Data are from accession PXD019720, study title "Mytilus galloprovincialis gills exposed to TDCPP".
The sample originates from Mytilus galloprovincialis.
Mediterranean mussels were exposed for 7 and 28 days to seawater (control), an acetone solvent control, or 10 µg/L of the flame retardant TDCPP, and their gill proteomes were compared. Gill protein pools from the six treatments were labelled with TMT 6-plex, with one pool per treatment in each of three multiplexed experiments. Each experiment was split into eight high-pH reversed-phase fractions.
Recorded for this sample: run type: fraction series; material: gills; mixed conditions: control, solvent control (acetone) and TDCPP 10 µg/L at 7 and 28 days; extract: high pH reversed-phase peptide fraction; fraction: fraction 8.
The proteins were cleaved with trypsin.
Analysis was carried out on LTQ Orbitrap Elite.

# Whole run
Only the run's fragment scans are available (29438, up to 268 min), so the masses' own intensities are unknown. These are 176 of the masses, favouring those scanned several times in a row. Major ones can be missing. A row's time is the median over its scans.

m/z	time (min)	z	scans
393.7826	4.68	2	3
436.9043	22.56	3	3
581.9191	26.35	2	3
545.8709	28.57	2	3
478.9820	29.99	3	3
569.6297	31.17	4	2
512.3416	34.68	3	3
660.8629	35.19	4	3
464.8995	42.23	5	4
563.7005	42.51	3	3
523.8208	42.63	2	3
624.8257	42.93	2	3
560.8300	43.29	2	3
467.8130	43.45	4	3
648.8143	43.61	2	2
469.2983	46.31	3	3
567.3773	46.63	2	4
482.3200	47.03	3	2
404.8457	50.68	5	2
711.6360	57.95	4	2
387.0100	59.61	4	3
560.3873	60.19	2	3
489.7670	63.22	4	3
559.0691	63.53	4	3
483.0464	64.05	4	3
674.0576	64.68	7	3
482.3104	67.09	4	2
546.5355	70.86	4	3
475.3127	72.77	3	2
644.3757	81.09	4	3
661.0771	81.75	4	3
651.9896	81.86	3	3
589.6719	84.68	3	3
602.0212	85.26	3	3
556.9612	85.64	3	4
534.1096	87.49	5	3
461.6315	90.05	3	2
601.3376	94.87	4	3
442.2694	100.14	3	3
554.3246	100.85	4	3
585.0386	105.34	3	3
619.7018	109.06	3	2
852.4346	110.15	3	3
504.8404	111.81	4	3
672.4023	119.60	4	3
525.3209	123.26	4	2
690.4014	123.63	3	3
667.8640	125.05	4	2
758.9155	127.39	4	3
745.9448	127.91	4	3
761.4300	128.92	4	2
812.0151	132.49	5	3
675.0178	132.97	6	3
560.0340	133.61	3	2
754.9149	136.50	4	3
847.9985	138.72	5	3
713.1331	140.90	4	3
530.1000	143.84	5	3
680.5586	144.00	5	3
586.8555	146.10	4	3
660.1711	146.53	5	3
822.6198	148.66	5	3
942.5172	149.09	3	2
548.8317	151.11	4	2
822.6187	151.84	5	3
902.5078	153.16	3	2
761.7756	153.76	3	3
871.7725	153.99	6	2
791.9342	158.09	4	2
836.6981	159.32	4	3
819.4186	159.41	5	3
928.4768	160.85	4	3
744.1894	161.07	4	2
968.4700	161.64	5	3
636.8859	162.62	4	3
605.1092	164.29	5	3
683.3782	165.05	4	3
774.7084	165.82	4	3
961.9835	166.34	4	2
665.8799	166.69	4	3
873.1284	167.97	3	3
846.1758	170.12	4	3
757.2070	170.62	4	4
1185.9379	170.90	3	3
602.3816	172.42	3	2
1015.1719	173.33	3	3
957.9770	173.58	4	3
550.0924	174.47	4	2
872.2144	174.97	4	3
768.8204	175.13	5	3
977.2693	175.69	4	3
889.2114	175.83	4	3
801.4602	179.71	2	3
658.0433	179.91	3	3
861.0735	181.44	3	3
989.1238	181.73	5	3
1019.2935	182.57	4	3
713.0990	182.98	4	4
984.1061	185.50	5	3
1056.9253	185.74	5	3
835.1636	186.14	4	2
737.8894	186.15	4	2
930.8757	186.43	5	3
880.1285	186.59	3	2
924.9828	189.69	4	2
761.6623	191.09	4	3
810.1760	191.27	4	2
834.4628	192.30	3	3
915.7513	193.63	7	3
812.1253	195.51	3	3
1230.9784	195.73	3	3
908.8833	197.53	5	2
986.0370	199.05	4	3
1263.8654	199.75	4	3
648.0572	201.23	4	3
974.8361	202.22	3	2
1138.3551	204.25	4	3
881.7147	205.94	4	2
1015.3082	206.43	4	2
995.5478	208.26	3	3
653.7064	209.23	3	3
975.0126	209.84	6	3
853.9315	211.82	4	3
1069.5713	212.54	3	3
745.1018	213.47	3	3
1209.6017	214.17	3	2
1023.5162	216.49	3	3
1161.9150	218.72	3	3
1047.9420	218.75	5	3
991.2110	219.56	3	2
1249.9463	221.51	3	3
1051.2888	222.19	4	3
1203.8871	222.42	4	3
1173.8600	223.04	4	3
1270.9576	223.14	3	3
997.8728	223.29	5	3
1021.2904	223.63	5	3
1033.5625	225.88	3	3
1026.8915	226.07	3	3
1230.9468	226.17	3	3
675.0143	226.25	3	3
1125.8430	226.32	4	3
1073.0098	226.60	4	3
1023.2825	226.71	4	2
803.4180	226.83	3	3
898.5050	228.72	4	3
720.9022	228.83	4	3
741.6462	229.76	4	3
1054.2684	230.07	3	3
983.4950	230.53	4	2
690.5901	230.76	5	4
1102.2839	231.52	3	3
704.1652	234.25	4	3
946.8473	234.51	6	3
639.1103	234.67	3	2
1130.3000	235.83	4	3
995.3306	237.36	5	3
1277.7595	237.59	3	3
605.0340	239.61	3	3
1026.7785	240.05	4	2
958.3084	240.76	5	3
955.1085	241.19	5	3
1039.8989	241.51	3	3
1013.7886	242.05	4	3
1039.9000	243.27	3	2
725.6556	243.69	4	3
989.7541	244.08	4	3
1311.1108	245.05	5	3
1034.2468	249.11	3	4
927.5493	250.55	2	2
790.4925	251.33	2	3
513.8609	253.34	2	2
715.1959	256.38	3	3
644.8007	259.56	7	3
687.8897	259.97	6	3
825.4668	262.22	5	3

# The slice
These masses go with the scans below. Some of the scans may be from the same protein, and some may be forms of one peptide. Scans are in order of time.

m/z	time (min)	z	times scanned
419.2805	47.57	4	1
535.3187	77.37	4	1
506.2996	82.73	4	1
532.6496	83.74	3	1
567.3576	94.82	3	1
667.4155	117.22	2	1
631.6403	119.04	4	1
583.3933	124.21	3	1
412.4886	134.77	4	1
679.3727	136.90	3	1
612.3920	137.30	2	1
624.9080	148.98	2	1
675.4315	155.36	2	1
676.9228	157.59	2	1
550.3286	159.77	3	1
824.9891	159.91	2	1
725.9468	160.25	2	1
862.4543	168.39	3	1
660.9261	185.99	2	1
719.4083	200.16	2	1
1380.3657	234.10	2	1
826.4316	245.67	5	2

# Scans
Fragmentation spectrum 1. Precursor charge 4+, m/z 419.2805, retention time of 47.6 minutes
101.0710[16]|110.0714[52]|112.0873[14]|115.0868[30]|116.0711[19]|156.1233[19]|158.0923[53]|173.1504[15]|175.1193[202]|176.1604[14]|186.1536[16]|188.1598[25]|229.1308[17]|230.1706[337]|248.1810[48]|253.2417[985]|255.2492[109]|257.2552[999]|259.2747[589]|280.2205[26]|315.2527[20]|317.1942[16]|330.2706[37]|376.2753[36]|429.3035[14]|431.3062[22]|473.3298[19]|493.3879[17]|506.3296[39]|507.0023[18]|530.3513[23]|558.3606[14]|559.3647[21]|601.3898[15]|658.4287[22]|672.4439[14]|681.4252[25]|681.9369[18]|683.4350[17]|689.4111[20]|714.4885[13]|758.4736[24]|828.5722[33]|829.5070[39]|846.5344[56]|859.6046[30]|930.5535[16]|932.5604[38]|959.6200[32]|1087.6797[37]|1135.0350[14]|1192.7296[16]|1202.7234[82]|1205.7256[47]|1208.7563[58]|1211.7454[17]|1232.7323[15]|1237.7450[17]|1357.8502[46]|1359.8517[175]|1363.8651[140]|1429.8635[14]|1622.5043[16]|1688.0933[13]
Peak labels: 175.1193 -> y1 +R, 317.1942 -> y3 +AA, 846.5344 -> y6 +ATK[+229.1629], 959.6200 -> y7 +L, 1087.6797 -> y8 +Q, 828.5722 -> b3 +[+229.1629]-K[+229.1629]QL, 158.0923 -> y1-NH3, 229.1308 -> y2-NH3, 758.4736 -> y5-NH3, 829.5070 -> y6-NH3, 101.0710 -> imm. Q, 112.0873 -> imm. R-NH3, 230.1706 -> intact tag
Putative IDs:
* [+229.1629]-K[+229.1629]QLATK[+229.1629]AAR (probable, 90%)

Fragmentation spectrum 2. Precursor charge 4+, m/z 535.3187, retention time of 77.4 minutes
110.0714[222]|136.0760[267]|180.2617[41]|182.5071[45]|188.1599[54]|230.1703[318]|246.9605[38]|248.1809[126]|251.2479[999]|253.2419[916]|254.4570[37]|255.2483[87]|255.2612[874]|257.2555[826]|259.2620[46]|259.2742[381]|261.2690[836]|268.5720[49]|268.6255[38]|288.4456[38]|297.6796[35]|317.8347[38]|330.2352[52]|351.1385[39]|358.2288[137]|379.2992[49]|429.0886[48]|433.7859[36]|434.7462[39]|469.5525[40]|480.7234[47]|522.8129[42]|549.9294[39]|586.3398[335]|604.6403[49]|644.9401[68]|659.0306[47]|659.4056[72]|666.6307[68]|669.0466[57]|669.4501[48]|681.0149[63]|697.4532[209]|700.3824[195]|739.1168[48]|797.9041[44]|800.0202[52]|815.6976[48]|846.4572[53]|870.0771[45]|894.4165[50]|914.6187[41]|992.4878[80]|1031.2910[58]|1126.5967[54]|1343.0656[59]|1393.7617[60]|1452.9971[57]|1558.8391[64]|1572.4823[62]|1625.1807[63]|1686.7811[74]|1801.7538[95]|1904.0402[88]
Peak labels: 358.2288 -> b1 +[+229.1629]-Q, 586.3398 -> b3 +LD, 700.3824 -> b4 +N, 992.4878 -> b6 +YE, 659.4056 -> y4-NH3, 330.2352 -> a1, 136.0760 -> imm. Y, 230.1703 -> intact tag
Putative IDs:
* [+229.1629]-QLDNYEIK[+229.1629]SGK[+229.1629]R (uncertain, 55%)

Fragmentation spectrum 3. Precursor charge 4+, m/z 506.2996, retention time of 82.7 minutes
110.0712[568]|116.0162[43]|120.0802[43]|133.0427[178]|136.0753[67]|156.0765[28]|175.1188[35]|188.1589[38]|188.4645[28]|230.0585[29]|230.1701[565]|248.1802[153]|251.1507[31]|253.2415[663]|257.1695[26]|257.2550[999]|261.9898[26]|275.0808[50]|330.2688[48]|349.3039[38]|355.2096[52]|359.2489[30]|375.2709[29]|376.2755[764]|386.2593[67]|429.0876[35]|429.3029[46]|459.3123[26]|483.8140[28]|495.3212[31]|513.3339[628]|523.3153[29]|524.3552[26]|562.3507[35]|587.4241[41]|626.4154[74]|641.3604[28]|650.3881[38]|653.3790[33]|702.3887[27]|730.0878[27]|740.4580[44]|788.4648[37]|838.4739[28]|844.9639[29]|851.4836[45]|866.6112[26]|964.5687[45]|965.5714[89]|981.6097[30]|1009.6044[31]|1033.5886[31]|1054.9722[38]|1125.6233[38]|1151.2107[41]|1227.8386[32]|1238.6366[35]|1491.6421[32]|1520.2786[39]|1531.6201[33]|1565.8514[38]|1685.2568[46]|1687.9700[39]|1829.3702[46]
Peak labels: 376.2755 -> y1 +K[+229.1629], 513.3339 -> y2 +H, 257.1695 -> y2^2, 626.4154 -> y3 +L, 740.4580 -> y4 +N, 587.4241 -> b1 +[+229.1629]-K[+229.1629], 1009.6044 -> b5, 359.2489 -> y1-NH3, 495.3212 -> y2-H2O, 981.6097 -> a5, 110.0712 -> imm. H, 133.0427 -> imm. C(cam), 136.0753 -> imm. Y, 230.1701 -> intact tag
Putative IDs:
* [+229.1629]-K[+229.1629]YGTTLC[+57.0215]NLHK[+229.1629] (secure, 99%)

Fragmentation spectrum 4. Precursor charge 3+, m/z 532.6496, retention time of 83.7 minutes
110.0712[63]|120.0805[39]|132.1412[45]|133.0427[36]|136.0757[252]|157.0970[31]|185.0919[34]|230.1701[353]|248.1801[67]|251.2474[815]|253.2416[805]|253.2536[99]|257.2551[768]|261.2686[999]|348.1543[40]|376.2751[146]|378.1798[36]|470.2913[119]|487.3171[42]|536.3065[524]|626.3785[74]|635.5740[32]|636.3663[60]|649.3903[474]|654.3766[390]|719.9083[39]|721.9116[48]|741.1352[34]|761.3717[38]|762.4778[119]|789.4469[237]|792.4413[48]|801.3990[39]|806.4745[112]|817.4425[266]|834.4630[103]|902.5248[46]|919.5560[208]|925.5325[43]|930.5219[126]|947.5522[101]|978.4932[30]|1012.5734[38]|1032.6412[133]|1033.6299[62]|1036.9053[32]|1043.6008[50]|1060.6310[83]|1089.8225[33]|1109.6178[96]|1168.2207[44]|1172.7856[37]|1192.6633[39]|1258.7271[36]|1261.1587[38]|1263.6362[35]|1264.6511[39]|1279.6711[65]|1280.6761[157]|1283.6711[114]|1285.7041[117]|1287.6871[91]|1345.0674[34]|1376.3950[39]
Peak labels: 376.2751 -> y1 +K[+229.1629], 536.3065 -> y2 +C[+57.0215], 649.3903 -> y3 +L, 762.4778 -> y4 +I, 925.5325 -> y5 +Y, 1012.5734 -> y6 +S, 1109.6178 -> y7 +P, 487.3171 -> b2 +[+229.1629]-TR, 834.4630 -> b5 +PSY, 947.5522 -> b6 +I, 1060.6310 -> b7 +L, 470.2913 -> b2-NH3, 654.3766 -> b4-NH3, 817.4425 -> b5-NH3, 930.5219 -> b6-NH3, 1043.6008 -> b7-NH3, 806.4745 -> a5, 919.5560 -> a6, 1032.6412 -> a7, 348.1543 -> internal-PSY, 133.0427 -> imm. C(cam), 136.0757 -> imm. Y, 230.1701 -> intact tag
Putative IDs:
* [+229.1629]-TRPSYILC[+57.0215]K[+229.1629] (secure, 99%)

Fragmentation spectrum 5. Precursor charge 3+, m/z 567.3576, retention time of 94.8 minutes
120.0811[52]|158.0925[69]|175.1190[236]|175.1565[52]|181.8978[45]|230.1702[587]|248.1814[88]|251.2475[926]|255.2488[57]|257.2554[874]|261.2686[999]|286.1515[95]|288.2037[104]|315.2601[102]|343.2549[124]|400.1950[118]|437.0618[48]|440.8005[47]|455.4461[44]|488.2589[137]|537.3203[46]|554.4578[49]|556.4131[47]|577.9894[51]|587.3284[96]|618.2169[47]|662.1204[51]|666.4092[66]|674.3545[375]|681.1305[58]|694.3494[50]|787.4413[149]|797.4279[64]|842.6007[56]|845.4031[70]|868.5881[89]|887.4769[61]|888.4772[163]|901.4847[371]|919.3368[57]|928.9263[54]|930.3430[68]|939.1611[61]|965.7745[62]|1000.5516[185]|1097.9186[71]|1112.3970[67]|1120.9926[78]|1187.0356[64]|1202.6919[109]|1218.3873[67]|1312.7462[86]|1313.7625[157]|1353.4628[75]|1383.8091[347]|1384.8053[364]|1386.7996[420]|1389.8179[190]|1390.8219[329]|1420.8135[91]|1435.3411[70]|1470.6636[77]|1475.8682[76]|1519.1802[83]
Peak labels: 175.1190 -> y1 +R, 488.2589 -> y4 +ANQ, 587.3284 -> y5 +V, 674.3545 -> y6 +S, 787.4413 -> y7 +I, 901.4847 -> y8 +N, 1000.5516 -> y9 +V, 343.2549 -> b1 +[+229.1629]-L, 158.0925 -> y1-NH3, 286.1515 -> y2-NH3, 400.1950 -> y3-NH3, 315.2601 -> a1, 230.1702 -> intact tag
Putative IDs:
* [+229.1629]-LK[+229.1629]VNISVANQR (secure, 99%)

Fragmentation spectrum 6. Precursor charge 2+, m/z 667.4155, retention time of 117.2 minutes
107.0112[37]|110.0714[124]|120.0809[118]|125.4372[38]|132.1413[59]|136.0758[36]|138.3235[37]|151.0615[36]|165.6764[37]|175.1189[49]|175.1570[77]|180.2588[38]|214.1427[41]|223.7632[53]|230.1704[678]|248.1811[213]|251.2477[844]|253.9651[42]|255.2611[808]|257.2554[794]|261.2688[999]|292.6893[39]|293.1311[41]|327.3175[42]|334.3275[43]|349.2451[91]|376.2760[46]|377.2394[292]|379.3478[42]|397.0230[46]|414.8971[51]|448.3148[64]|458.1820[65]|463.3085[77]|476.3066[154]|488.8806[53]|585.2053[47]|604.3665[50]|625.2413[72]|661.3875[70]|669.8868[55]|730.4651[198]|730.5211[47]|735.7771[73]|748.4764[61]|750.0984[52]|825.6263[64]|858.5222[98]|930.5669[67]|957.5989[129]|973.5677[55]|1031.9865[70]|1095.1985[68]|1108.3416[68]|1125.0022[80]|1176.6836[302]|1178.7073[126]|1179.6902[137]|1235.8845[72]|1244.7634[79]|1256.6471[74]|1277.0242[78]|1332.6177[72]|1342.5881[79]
Peak labels: 376.2760 -> y1 +K[+229.1629], 463.3085 -> y2 +S, 730.4651 -> y5 +GPL, 858.5222 -> y6 +Q, 957.5989 -> y7 +V, 377.2394 -> b1 +[+229.1629]-F, 476.3066 -> b2 +V, 604.3665 -> b3 +Q, 661.3875 -> b4 +G, 349.2451 -> a1, 448.3148 -> a2, 120.0809 -> imm. F, 230.1704 -> intact tag
Putative IDs:
* [+229.1629]-FVQGPLSK[+229.1629] (probable, 85%)

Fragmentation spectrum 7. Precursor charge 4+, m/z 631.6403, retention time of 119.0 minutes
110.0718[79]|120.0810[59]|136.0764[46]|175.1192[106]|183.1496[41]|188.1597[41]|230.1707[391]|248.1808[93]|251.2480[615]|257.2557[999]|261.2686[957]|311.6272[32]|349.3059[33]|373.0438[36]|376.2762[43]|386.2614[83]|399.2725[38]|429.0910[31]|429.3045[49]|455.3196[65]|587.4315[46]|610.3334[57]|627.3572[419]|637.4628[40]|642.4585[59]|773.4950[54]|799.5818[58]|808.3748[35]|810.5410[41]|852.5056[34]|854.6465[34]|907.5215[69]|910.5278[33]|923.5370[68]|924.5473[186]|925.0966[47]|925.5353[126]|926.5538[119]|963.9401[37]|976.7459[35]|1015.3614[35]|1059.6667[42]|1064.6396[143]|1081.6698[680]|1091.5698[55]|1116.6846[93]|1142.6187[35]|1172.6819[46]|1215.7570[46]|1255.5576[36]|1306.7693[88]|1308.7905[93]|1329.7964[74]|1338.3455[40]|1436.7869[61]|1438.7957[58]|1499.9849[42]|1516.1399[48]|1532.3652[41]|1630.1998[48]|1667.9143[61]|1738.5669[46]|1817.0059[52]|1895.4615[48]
Peak labels: 376.2762 -> y1 +K[+229.1629], 1308.7905 -> y7, 1059.6667 -> b5, 1116.6846 -> b6 +G, 1215.7570 -> b7 +V, 120.0810 -> imm. F, 230.1707 -> intact tag
Putative IDs:
* [+229.1629]-IK[+229.1629]EVMGVLADFK[+229.1629]EK[+229.1629] (probable, 90%)

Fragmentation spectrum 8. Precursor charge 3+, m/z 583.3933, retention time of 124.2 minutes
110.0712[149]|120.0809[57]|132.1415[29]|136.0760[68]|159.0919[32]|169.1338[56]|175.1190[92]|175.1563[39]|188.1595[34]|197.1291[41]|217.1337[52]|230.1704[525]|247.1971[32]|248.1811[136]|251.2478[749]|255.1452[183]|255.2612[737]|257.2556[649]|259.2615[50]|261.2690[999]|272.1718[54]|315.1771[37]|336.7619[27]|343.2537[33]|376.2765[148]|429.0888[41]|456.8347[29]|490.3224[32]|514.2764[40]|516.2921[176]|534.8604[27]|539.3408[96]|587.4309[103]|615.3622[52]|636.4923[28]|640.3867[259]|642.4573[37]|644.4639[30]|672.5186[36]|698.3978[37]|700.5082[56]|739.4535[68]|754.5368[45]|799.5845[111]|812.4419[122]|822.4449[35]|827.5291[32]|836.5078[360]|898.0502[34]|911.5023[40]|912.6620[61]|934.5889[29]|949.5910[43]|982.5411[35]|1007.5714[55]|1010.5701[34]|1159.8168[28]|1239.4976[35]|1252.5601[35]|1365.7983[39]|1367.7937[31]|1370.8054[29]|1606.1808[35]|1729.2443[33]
Peak labels: 376.2765 -> y1 +K[+229.1629], 539.3408 -> y2 +Y, 640.3867 -> y3 +T, 739.4535 -> y4 +V, 836.5078 -> y5 +P, 949.5910 -> y6 +L, 587.4309 -> b1 +[+229.1629]-K[+229.1629], 700.5082 -> b2 +I, 799.5845 -> b3 +V, 912.6620 -> b4 +L, 456.8347 -> b4^2, 672.5186 -> a2, 136.0760 -> imm. Y, 230.1704 -> intact tag
Putative IDs:
* [+229.1629]-K[+229.1629]IVLPVTYK[+229.1629] (secure, 99%)

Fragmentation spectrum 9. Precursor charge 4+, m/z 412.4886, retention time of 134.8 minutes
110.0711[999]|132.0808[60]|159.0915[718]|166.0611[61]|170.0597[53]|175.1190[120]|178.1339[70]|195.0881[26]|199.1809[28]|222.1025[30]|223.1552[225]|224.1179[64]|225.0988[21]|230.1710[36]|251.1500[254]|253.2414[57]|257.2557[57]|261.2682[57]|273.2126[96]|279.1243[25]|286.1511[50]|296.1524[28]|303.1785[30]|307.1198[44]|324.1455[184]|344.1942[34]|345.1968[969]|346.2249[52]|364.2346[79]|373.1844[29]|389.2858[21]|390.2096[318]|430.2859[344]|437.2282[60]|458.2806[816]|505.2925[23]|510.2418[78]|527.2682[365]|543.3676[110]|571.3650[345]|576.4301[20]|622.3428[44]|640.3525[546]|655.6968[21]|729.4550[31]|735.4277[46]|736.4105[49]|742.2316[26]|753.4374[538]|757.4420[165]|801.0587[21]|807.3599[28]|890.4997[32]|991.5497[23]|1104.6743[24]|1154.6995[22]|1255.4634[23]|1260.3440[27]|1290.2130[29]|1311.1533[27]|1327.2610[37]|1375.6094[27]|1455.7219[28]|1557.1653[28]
Peak labels: 175.1190 -> y1 +R, 303.1785 -> y2 +Q, 390.2096 -> y3 +S, 527.2682 -> y4 +H, 640.3525 -> y5 +I, 753.4374 -> y6 +L, 890.4997 -> y7 +H, 345.1968 -> b1 +[+229.1629]-D, 458.2806 -> b2 +L, 571.3650 -> b3 +I, 757.4420 -> b4 +W, 286.1511 -> y2-NH3, 373.1844 -> y3-NH3, 510.2418 -> y4-NH3, 622.3428 -> y5-H2O, 735.4277 -> y6-H2O, 736.4105 -> y6-NH3, 430.2859 -> a2, 543.3676 -> a3, 729.4550 -> a4, 223.1552 -> internal-HL-CO, 225.0988 -> internal-HS, 251.1500 -> internal-HL, 296.1524 -> internal-WH-CO, 324.1455 -> internal-WH, 364.2346 -> internal-HLI, 437.2282 -> internal-IWH, 110.0711 -> imm. H, 159.0915 -> imm. W, 230.1710 -> intact tag
Putative IDs:
* [+229.1629]-DLIWHLIHSQR (secure, 99%)

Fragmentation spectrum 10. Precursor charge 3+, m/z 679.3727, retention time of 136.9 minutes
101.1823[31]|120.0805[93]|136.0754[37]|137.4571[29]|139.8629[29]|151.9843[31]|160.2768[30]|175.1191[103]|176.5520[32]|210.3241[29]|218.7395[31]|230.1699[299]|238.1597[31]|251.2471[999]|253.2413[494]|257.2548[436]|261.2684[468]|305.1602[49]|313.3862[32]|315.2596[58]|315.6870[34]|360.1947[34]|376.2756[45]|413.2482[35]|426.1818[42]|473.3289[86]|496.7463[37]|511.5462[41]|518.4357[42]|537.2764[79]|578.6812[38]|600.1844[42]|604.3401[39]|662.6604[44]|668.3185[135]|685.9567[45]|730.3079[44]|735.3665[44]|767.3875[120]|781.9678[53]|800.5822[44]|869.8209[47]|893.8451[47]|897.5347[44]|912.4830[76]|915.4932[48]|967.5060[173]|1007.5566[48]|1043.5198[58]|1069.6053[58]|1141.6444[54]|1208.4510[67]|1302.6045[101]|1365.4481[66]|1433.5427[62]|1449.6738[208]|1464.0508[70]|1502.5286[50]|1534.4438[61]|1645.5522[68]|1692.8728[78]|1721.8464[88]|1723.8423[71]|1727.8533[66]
Peak labels: 175.1191 -> y1 +R, 537.2764 -> y5, 668.3185 -> y6 +M, 767.3875 -> y7 +V, 967.5060 -> y9 +TV, 1302.6045 -> y12 +GYD, 1449.6738 -> y13 +F, 1069.6053 -> b5, 305.1602 -> y2-NH3, 120.0805 -> imm. F, 136.0754 -> imm. Y, 230.1699 -> intact tag
Putative IDs:
* [+229.1629]-K[+229.1629]FGYDTVVMGASFR (secure, 99%)

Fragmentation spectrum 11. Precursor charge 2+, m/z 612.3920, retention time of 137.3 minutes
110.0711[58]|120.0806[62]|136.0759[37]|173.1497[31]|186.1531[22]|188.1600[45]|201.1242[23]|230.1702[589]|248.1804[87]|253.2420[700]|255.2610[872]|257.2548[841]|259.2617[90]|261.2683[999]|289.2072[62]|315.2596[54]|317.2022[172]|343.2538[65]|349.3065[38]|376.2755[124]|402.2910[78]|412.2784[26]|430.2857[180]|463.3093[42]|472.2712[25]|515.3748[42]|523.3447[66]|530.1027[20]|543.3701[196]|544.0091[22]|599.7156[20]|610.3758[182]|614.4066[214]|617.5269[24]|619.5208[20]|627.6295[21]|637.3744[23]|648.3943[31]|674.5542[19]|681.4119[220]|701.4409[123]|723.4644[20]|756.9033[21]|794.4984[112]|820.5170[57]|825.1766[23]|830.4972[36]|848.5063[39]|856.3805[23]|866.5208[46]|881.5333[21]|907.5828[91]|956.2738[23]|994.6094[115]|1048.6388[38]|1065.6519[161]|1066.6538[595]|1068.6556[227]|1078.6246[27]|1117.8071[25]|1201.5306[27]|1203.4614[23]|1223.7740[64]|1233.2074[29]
Peak labels: 376.2755 -> y1 +K[+229.1629], 523.3447 -> y2 +F, 610.3758 -> y3 +S, 681.4119 -> y4 +A, 794.4984 -> y5 +L, 907.5828 -> y6 +L, 317.2022 -> b1 +[+229.1629]-S, 430.2857 -> b2 +L, 543.3701 -> b3 +L, 614.4066 -> b4 +A, 701.4409 -> b5 +S, 848.5063 -> b6 +F, 412.2784 -> b2-H2O, 830.4972 -> b6-H2O, 289.2072 -> a1, 402.2910 -> a2, 515.3748 -> a3, 820.5170 -> a6, 1223.7740 -> precursor, 120.0806 -> imm. F, 230.1702 -> intact tag
Putative IDs:
* [+229.1629]-SLLASFK[+229.1629] (secure, 99%)

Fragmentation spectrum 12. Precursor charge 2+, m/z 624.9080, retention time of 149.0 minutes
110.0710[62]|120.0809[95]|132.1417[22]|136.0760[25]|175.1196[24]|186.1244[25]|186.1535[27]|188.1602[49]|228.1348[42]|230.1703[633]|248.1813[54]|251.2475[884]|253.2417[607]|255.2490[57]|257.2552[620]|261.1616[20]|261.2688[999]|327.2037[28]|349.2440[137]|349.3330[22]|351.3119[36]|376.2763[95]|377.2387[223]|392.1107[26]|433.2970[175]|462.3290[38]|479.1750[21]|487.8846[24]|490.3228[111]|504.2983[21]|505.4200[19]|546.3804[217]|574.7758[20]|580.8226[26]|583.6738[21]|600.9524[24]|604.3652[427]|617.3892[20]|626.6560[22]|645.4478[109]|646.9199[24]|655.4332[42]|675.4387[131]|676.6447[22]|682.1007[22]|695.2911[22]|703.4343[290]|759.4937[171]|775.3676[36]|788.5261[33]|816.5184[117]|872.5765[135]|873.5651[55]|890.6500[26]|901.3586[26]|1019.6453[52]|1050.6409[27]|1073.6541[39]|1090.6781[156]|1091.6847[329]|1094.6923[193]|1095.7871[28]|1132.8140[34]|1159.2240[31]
Peak labels: 376.2763 -> y1 +K[+229.1629], 433.2970 -> y2 +G, 546.3804 -> y3 +I, 645.4478 -> y4 +V, 759.4937 -> y5 +N, 872.5765 -> y6 +L, 377.2387 -> b1 +[+229.1629]-F, 490.3228 -> b2 +L, 604.3652 -> b3 +N, 703.4343 -> b4 +V, 816.5184 -> b5 +I, 349.2440 -> a1, 462.3290 -> a2, 675.4387 -> a4, 788.5261 -> a5, 327.2037 -> internal-LNV, 120.0809 -> imm. F, 230.1703 -> intact tag
Putative IDs:
* [+229.1629]-FLNVIGK[+229.1629] (favoured, 75%)
* [+229.1629]-FLNVLGK[+229.1629] (outside chance, 25%)

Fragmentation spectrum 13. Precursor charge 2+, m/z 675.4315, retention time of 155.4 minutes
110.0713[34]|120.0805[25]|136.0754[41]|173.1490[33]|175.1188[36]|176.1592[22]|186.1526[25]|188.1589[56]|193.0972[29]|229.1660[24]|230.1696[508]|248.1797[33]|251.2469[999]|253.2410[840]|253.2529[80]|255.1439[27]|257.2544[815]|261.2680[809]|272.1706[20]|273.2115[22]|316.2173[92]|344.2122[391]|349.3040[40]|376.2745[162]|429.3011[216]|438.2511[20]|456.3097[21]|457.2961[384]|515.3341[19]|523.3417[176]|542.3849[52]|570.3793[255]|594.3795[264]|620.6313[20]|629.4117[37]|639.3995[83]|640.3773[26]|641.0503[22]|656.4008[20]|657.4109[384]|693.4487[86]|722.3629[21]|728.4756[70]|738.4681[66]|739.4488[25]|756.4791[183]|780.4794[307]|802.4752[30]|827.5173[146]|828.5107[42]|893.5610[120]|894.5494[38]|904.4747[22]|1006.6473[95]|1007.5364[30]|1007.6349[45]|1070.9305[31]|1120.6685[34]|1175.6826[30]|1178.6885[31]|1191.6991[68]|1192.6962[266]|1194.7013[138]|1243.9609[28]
Peak labels: 376.2745 -> y1 +K[+229.1629], 523.3417 -> y2 +F, 594.3795 -> y3 +A, 693.4487 -> y4 +V, 780.4794 -> y5 +S, 893.5610 -> y6 +L, 1006.6473 -> y7 +L, 344.2122 -> b1 +[+229.1629]-N, 457.2961 -> b2 +L, 570.3793 -> b3 +L, 657.4109 -> b4 +S, 756.4791 -> b5 +V, 827.5173 -> b6 +A, 639.3995 -> b4-H2O, 738.4681 -> b5-H2O, 739.4488 -> b5-NH3, 316.2173 -> a1, 429.3011 -> a2, 542.3849 -> a3, 629.4117 -> a4, 120.0805 -> imm. F, 230.1696 -> intact tag
Putative IDs:
* [+229.1629]-NLLSVAFK[+229.1629] (secure, 99%)

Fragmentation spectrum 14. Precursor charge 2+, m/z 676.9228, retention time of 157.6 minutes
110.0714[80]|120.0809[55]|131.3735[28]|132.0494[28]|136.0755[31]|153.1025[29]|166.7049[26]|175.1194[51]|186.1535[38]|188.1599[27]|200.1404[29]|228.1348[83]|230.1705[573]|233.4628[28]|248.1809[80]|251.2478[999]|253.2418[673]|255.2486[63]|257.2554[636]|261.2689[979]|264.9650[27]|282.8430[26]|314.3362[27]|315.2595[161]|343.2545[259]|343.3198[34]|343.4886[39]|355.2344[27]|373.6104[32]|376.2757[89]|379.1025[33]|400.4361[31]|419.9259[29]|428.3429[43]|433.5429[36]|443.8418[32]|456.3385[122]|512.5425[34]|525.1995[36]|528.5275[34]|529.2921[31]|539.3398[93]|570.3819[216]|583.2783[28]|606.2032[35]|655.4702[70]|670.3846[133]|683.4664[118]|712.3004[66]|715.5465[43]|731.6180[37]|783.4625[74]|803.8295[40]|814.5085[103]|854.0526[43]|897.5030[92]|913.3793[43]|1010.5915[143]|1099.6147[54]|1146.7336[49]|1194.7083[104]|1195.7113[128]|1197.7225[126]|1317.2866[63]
Peak labels: 376.2757 -> y1 +K[+229.1629], 539.3398 -> y2 +Y, 670.3846 -> y3 +M, 783.4625 -> y4 +I, 897.5030 -> y5 +N, 1010.5915 -> y6 +L, 343.2545 -> b1 +[+229.1629]-L, 456.3385 -> b2 +L, 570.3819 -> b3 +N, 683.4664 -> b4 +I, 814.5085 -> b5 +M, 315.2595 -> a1, 428.3429 -> a2, 655.4702 -> a4, 136.0755 -> imm. Y, 230.1705 -> intact tag
Putative IDs:
* [+229.1629]-LLNIMYK[+229.1629] (secure, 99%)

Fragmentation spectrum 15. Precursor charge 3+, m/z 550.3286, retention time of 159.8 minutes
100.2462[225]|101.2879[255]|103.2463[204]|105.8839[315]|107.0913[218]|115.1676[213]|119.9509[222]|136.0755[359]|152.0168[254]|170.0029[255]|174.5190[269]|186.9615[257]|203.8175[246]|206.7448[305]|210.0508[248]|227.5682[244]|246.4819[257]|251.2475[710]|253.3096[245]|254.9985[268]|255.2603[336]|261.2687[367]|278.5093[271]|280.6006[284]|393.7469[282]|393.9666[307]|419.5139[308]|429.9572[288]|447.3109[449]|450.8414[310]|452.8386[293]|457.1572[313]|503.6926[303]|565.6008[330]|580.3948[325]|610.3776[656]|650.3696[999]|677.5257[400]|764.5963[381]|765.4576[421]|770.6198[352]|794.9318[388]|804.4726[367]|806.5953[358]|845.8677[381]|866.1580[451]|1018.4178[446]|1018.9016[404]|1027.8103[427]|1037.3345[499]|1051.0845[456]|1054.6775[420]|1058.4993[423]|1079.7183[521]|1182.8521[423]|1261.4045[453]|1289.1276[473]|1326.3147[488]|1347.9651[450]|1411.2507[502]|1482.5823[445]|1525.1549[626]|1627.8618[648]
Peak labels: 447.3109 -> y2 +AK[+229.1629], 610.3776 -> y3 +Y, 650.3696 -> b4, 136.0755 -> imm. Y
Putative IDs:
* [+229.1629]-GSYIIYIYAK[+229.1629] (probable, 90%)

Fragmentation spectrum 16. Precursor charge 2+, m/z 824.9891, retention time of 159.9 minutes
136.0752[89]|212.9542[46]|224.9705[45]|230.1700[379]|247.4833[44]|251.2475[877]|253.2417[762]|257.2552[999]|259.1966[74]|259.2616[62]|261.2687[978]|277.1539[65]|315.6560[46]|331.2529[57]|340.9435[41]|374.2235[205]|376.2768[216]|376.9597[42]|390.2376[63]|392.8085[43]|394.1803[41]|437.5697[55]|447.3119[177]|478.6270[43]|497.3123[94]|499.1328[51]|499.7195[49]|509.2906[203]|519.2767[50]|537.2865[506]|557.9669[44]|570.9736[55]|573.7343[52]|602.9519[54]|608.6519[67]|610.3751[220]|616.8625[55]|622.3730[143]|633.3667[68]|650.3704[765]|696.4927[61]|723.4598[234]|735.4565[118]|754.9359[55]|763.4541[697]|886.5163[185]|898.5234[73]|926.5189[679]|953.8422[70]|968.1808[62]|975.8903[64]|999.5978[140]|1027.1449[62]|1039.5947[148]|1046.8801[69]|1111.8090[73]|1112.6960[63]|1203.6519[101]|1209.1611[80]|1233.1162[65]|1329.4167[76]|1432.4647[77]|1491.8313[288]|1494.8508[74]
The same neutral mass as scan 15, at another charge and at about the same time. Shared peaks include that scan's b4, y2 and y3.
Peak labels: 376.2768 -> y1 +K[+229.1629], 447.3119 -> y2 +A, 610.3751 -> y3 +Y, 723.4598 -> y4 +I, 886.5163 -> y5 +Y, 999.5978 -> y6 +I, 1112.6960 -> y7 +I, 374.2235 -> b2 +[+229.1629]-GS, 537.2865 -> b3 +Y, 650.3704 -> b4 +I, 763.4541 -> b5 +I, 926.5189 -> b6 +Y, 1039.5947 -> b7 +I, 519.2767 -> b3-H2O, 259.1966 -> a1, 509.2906 -> a3, 622.3730 -> a4, 735.4565 -> a5, 898.5234 -> a6, 277.1539 -> internal-YI, 390.2376 -> internal-YII, 136.0752 -> imm. Y, 230.1700 -> intact tag
Putative IDs:
* [+229.1629]-GSYIIYIYAK[+229.1629] (secure, 99%)

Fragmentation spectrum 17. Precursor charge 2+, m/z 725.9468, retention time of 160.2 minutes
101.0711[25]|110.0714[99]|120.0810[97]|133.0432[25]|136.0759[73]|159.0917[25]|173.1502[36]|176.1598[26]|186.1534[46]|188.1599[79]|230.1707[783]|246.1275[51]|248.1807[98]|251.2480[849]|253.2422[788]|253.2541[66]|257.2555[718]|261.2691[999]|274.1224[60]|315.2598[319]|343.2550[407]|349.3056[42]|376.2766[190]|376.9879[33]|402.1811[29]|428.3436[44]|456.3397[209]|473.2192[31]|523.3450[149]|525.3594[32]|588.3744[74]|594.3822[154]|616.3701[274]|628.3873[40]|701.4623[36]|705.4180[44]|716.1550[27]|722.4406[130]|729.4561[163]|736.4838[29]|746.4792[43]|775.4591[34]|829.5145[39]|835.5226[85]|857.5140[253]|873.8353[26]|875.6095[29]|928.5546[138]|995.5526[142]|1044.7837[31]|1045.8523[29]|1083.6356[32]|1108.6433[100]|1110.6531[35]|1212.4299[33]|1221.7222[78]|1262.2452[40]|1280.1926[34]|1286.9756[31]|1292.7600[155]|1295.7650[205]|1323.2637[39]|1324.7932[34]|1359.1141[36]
Peak labels: 376.2766 -> y1 +K[+229.1629], 523.3450 -> y2 +F, 594.3822 -> y3 +A, 722.4406 -> y4 +Q, 835.5226 -> y5 +L, 995.5526 -> y6 +C[+57.0215], 1108.6433 -> y7 +I, 343.2550 -> b1 +[+229.1629]-I, 456.3397 -> b2 +I, 616.3701 -> b3 +C[+57.0215], 729.4561 -> b4 +L, 857.5140 -> b5 +Q, 928.5546 -> b6 +A, 705.4180 -> y4-NH3, 315.2598 -> a1, 428.3436 -> a2, 588.3744 -> a3, 701.4623 -> a4, 829.5145 -> a5, 402.1811 -> internal-C[+57.0215]LQ, 473.2192 -> internal-C[+57.0215]LQA, 101.0711 -> imm. Q, 120.0810 -> imm. F, 133.0432 -> imm. C(cam), 230.1707 -> intact tag
Putative IDs:
* [+229.1629]-IIC[+57.0215]LQAFK[+229.1629] (secure, 99%)

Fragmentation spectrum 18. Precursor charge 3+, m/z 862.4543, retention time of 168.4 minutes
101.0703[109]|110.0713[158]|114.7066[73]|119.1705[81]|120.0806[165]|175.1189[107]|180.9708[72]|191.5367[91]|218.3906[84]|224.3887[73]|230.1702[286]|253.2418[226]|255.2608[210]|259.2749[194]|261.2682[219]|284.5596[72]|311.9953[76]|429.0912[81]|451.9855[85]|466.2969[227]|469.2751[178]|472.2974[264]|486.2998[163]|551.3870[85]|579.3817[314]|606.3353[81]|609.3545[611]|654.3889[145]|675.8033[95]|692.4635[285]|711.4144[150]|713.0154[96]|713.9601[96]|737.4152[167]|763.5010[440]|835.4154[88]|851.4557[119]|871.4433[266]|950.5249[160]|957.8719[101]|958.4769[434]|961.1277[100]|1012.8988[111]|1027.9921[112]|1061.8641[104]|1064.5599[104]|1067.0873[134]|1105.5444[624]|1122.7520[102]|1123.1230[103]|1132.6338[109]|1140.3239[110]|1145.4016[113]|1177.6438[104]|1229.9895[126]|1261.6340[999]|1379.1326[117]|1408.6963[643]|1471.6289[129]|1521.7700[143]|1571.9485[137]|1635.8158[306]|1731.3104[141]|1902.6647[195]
Peak labels: 175.1189 -> y1 +R, 486.2998 -> y4 +PLT, 654.3889 -> y6 +PA, 711.4144 -> y7 +G, 871.4433 -> y8 +C[+57.0215], 958.4769 -> y9 +S, 1105.5444 -> y10 +F, 1261.6340 -> y12 +GV, 1408.6963 -> y13 +F, 1521.7700 -> y14 +L, 1635.8158 -> y15 +N, 472.2974 -> b2 +[+229.1629]-LE, 609.3545 -> b3 +H, 737.4152 -> b4 +Q, 851.4557 -> b5 +N, 950.5249 -> b6 +V, 1064.5599 -> b7 +N, 1177.6438 -> b8 +L, 469.2751 -> y4-NH3, 101.0703 -> imm. Q, 110.0713 -> imm. H, 120.0806 -> imm. F, 230.1702 -> intact tag
Putative IDs:
* [+229.1629]-LEHQNVNLFGVFSC[+57.0215]GPAPLTR (secure, 99%)

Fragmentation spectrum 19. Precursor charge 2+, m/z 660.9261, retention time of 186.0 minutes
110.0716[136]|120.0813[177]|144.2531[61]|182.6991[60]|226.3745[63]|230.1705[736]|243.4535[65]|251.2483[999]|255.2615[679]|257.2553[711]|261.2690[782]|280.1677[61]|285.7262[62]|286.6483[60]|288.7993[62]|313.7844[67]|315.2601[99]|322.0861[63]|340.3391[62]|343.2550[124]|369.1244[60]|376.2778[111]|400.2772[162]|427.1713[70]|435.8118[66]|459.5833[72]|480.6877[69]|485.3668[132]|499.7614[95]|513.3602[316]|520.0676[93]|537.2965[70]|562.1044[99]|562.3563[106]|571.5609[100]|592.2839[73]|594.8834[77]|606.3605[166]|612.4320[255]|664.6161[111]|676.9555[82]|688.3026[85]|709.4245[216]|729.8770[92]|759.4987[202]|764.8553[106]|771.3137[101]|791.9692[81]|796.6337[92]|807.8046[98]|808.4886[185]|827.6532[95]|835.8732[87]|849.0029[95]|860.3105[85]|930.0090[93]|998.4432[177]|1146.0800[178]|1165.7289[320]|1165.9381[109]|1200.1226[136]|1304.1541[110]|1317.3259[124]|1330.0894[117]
Peak labels: 376.2778 -> y1 +K[+229.1629], 562.3563 -> y2 +W, 709.4245 -> y3 +F, 808.4886 -> y4 +V, 343.2550 -> b1 +[+229.1629]-L, 400.2772 -> b2 +G, 513.3602 -> b3 +L, 612.4320 -> b4 +V, 759.4987 -> b5 +F, 315.2601 -> a1, 485.3668 -> a3, 120.0813 -> imm. F, 230.1705 -> intact tag
Putative IDs:
* [+229.1629]-LGLVFWK[+229.1629] (secure, 99%)

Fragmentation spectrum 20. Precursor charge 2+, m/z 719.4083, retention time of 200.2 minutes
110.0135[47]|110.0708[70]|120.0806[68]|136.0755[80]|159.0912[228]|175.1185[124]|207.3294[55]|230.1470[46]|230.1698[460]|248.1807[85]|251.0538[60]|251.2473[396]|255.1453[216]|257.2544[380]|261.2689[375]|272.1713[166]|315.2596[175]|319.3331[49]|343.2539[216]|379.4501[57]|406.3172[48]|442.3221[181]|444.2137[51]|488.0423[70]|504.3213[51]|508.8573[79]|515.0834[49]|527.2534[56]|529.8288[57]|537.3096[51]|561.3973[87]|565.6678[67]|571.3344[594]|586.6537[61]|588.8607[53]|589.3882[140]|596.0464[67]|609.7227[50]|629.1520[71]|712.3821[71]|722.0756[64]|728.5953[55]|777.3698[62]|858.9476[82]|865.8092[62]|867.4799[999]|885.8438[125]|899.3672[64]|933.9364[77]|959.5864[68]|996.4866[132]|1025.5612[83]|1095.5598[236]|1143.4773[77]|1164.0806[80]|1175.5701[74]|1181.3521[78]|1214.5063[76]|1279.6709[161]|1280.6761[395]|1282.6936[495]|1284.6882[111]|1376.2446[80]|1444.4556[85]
Peak labels: 175.1185 -> y1 +R, 272.1713 -> y2 +P, 571.3344 -> y4 +WL, 996.4866 -> y7 +FYD, 1095.5598 -> y8 +V, 343.2539 -> b1 +[+229.1629]-I, 442.3221 -> b2 +V, 589.3882 -> b3 +F, 867.4799 -> b5 +YD, 255.1453 -> y2-NH3, 315.2596 -> a1, 561.3973 -> a3, 120.0806 -> imm. F, 136.0755 -> imm. Y, 159.0912 -> imm. W, 230.1698 -> intact tag
Putative IDs:
* [+229.1629]-IVFYDWLPR (secure, 99%)

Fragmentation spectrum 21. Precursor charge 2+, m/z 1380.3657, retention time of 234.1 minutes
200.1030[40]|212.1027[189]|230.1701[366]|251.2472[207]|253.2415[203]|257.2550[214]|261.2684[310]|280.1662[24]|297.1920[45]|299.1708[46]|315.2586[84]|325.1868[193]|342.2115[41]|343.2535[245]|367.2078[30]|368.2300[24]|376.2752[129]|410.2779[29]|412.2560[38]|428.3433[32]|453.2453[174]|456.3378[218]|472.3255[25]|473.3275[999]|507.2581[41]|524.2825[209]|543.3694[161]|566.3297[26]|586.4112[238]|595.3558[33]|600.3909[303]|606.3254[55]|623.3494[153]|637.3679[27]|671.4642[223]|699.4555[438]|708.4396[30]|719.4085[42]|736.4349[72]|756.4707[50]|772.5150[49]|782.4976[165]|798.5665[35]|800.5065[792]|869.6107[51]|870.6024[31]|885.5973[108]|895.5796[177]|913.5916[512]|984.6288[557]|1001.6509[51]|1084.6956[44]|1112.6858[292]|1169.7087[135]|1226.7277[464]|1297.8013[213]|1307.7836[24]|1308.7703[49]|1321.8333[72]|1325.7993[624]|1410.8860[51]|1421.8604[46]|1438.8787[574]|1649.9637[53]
Peak labels: 376.2752 -> y1 +K[+229.1629], 473.3275 -> y2 +P, 586.4112 -> y3 +L, 798.5665 -> y5 +VL, 1321.8333 -> y10, 343.2535 -> b1 +[+229.1629]-L, 456.3378 -> b2 +L, 543.3694 -> b3 +S, 600.3909 -> b4 +G, 699.4555 -> b5 +V, 800.5065 -> b6 +T, 913.5916 -> b7 +I, 984.6288 -> b8 +A, 1112.6858 -> b9 +Q, 1169.7087 -> b10 +G, 1226.7277 -> b11 +G, 1325.7993 -> b12 +V, 1438.8787 -> b13 +L, 1649.9637 -> b15 +PN, 782.4976 -> b6-H2O, 895.5796 -> b7-H2O, 1307.7836 -> b12-H2O, 1308.7703 -> b12-NH3, 1421.8604 -> b13-NH3, 315.2586 -> a1, 428.3433 -> a2, 671.4642 -> a5, 772.5150 -> a6, 885.5973 -> a7, 1084.6956 -> a9, 1297.8013 -> a12, 1410.8860 -> a13, 200.1030 -> internal-AQ, 212.1027 -> internal-PN, 299.1708 -> internal-QAV, 325.1868 -> internal-LPN, 412.2560 -> internal-IQAV, 453.2453 -> internal-PNIQ, 524.2825 -> internal-PNIQA, 623.3494 -> internal-PNIQAV, 230.1701 -> intact tag
Putative IDs:
* [+229.1629]-LLSGVTIAQGGVLPNIQAVLLPK[+229.1629] (secure, 99%)

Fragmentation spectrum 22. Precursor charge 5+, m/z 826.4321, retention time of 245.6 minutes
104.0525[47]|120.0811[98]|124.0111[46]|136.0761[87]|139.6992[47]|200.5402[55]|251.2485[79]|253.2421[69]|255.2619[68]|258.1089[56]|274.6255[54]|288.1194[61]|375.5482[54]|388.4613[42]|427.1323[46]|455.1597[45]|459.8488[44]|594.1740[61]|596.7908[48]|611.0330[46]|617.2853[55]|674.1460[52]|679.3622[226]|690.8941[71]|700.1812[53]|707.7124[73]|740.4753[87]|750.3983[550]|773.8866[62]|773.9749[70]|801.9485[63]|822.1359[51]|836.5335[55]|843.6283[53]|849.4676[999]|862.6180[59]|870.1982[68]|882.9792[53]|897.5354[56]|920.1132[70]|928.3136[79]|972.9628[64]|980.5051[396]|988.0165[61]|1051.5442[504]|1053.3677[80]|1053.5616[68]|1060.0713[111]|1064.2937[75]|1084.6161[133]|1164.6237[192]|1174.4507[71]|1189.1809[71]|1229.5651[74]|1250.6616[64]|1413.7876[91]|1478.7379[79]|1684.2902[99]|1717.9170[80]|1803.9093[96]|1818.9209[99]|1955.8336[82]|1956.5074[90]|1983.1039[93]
Peak labels: 740.4753 -> y4, 1084.6161 -> y7 +C[+57.0215]AI, 679.3622 -> b4, 750.3983 -> b5 +A, 849.4676 -> b6 +V, 980.5051 -> b7 +M, 1051.5442 -> b8 +A, 1164.6237 -> b9 +L, 836.5335 -> y5-NH3, 258.1089 -> internal-QE, 288.1194 -> internal-EAS, 104.0525 -> imm. M, 120.0811 -> imm. F, 136.0761 -> imm. Y
Putative IDs:
* [+229.1629]-FQSSAVMALQEASEAYLVGLFEDTNLC[+57.0215]AIHAK[+229.1629]R (probable, 90%)

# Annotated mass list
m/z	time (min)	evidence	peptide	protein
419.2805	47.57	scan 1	[+229.1629]-K[+229.1629]QLATK[+229.1629]AAR	Histone H2A (A0A8B6F4A1)
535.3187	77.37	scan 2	[+229.1629]-QLDNYEIK[+229.1629]SGK[+229.1629]R (uncertain)	Heterogeneous nuclear ribonucleoprotein R (A0A8B6EPK5), if the peptide is right
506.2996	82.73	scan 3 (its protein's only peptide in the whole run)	[+229.1629]-K[+229.1629]YGTTLC[+57.0215]NLHK[+229.1629]	DUF19 domain-containing protein (A0A8B6DBC4) (rests on one peptide)
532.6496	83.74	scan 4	[+229.1629]-TRPSYILC[+57.0215]K[+229.1629]	Transglutaminase-like domain-containing protein (A0A8B6H439)
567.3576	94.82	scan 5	[+229.1629]-LK[+229.1629]VNISVANQR	Heterogeneous nuclear ribonucleoprotein R (A0A8B6EPK5)
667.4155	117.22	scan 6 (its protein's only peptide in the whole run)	[+229.1629]-FVQGPLSK[+229.1629]	Sperm-associated antigen 1 (A0A8B6DFC3) (rests on one peptide)
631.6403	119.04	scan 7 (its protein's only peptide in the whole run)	[+229.1629]-IK[+229.1629]EVMGVLADFK[+229.1629]EK[+229.1629]	Ribosomal RNA methyltransferase Nop2 (A0A8B6G4E6) (rests on one peptide)
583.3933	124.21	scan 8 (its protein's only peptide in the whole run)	[+229.1629]-K[+229.1629]IVLPVTYK[+229.1629]	Transglutaminase 1 (A0A8B6DMF7) (rests on one peptide)
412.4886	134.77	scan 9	[+229.1629]-DLIWHLIHSQR	Transglutaminase-like domain-containing protein (A0A8B6H439)
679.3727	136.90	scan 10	[+229.1629]-K[+229.1629]FGYDTVVMGASFR	Transaldolase (A0A8B6FQW6)
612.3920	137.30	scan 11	[+229.1629]-SLLASFK[+229.1629]	Large subunit ribosomal protein L3e (A0A8B6D622)
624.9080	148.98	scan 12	[+229.1629]-FLNVIGK[+229.1629] (I or L uncertain)	Metalloendopeptidase (A0A8B6E575)
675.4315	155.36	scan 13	[+229.1629]-NLLSVAFK[+229.1629]	14-3-3 protein epsilon (A0A8B6GKK5)
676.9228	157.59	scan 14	[+229.1629]-LLNIMYK[+229.1629]	Metalloendopeptidase (A0A8B6E575)
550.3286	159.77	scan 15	[+229.1629]-GSYIIYIYAK[+229.1629]	Transglutaminase-like domain-containing protein (A0A8B6H439)
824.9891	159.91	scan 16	[+229.1629]-GSYIIYIYAK[+229.1629]	Transglutaminase-like domain-containing protein (A0A8B6H439)
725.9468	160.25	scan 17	[+229.1629]-IIC[+57.0215]LQAFK[+229.1629]	NAD(P)H oxidase (H2O2-forming) (A0A8B6EV54)
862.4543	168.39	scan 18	[+229.1629]-LEHQNVNLFGVFSC[+57.0215]GPAPLTR	NAD(P)H oxidase (H2O2-forming) (A0A8B6EV54)
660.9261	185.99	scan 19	[+229.1629]-LGLVFWK[+229.1629]	Eukaryotic translation initiation factor 3 subunit A (A0A8B6EYI6)
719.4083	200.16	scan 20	[+229.1629]-IVFYDWLPR	NAD(P)H oxidase (H2O2-forming) (A0A8B6EV54)
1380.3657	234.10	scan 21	[+229.1629]-LLSGVTIAQGGVLPNIQAVLLPK[+229.1629]	Histone H2A (A0A8B6F4A1)
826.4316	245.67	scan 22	[+229.1629]-FQSSAVMALQEASEAYLVGLFEDTNLC[+57.0215]AIHAK[+229.1629]R	Histone H2A (A0A8B6F4A1)

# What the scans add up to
- Scans 1, 21 and 22: 3 peptides of Histone H2A (MGAL_10B000810, A0A8B6F4A1). These scans cover residues 89-111, 145-153 and 211-243 of its 262 residues.
- Scans 4, 9, 15 and 16: 3 peptides of Transglutaminase-like domain-containing protein (MGAL_10B086807, A0A8B6H439). These scans cover residues 59-69, 402-410 and 926-935 of its 1306 residues.
- Scans 12 and 14: 2 peptides of Metalloendopeptidase (MGAL_10B004152, A0A8B6E575). These scans cover residues 253-259 and 270-276 of its 291 residues.
- Scans 17, 18 and 20: 3 peptides of NAD(P)H oxidase (H2O2-forming) (MGAL_10B003361, A0A8B6EV54). These scans cover residues 300-308, 833-840 and 1453-1473 of its 1497 residues.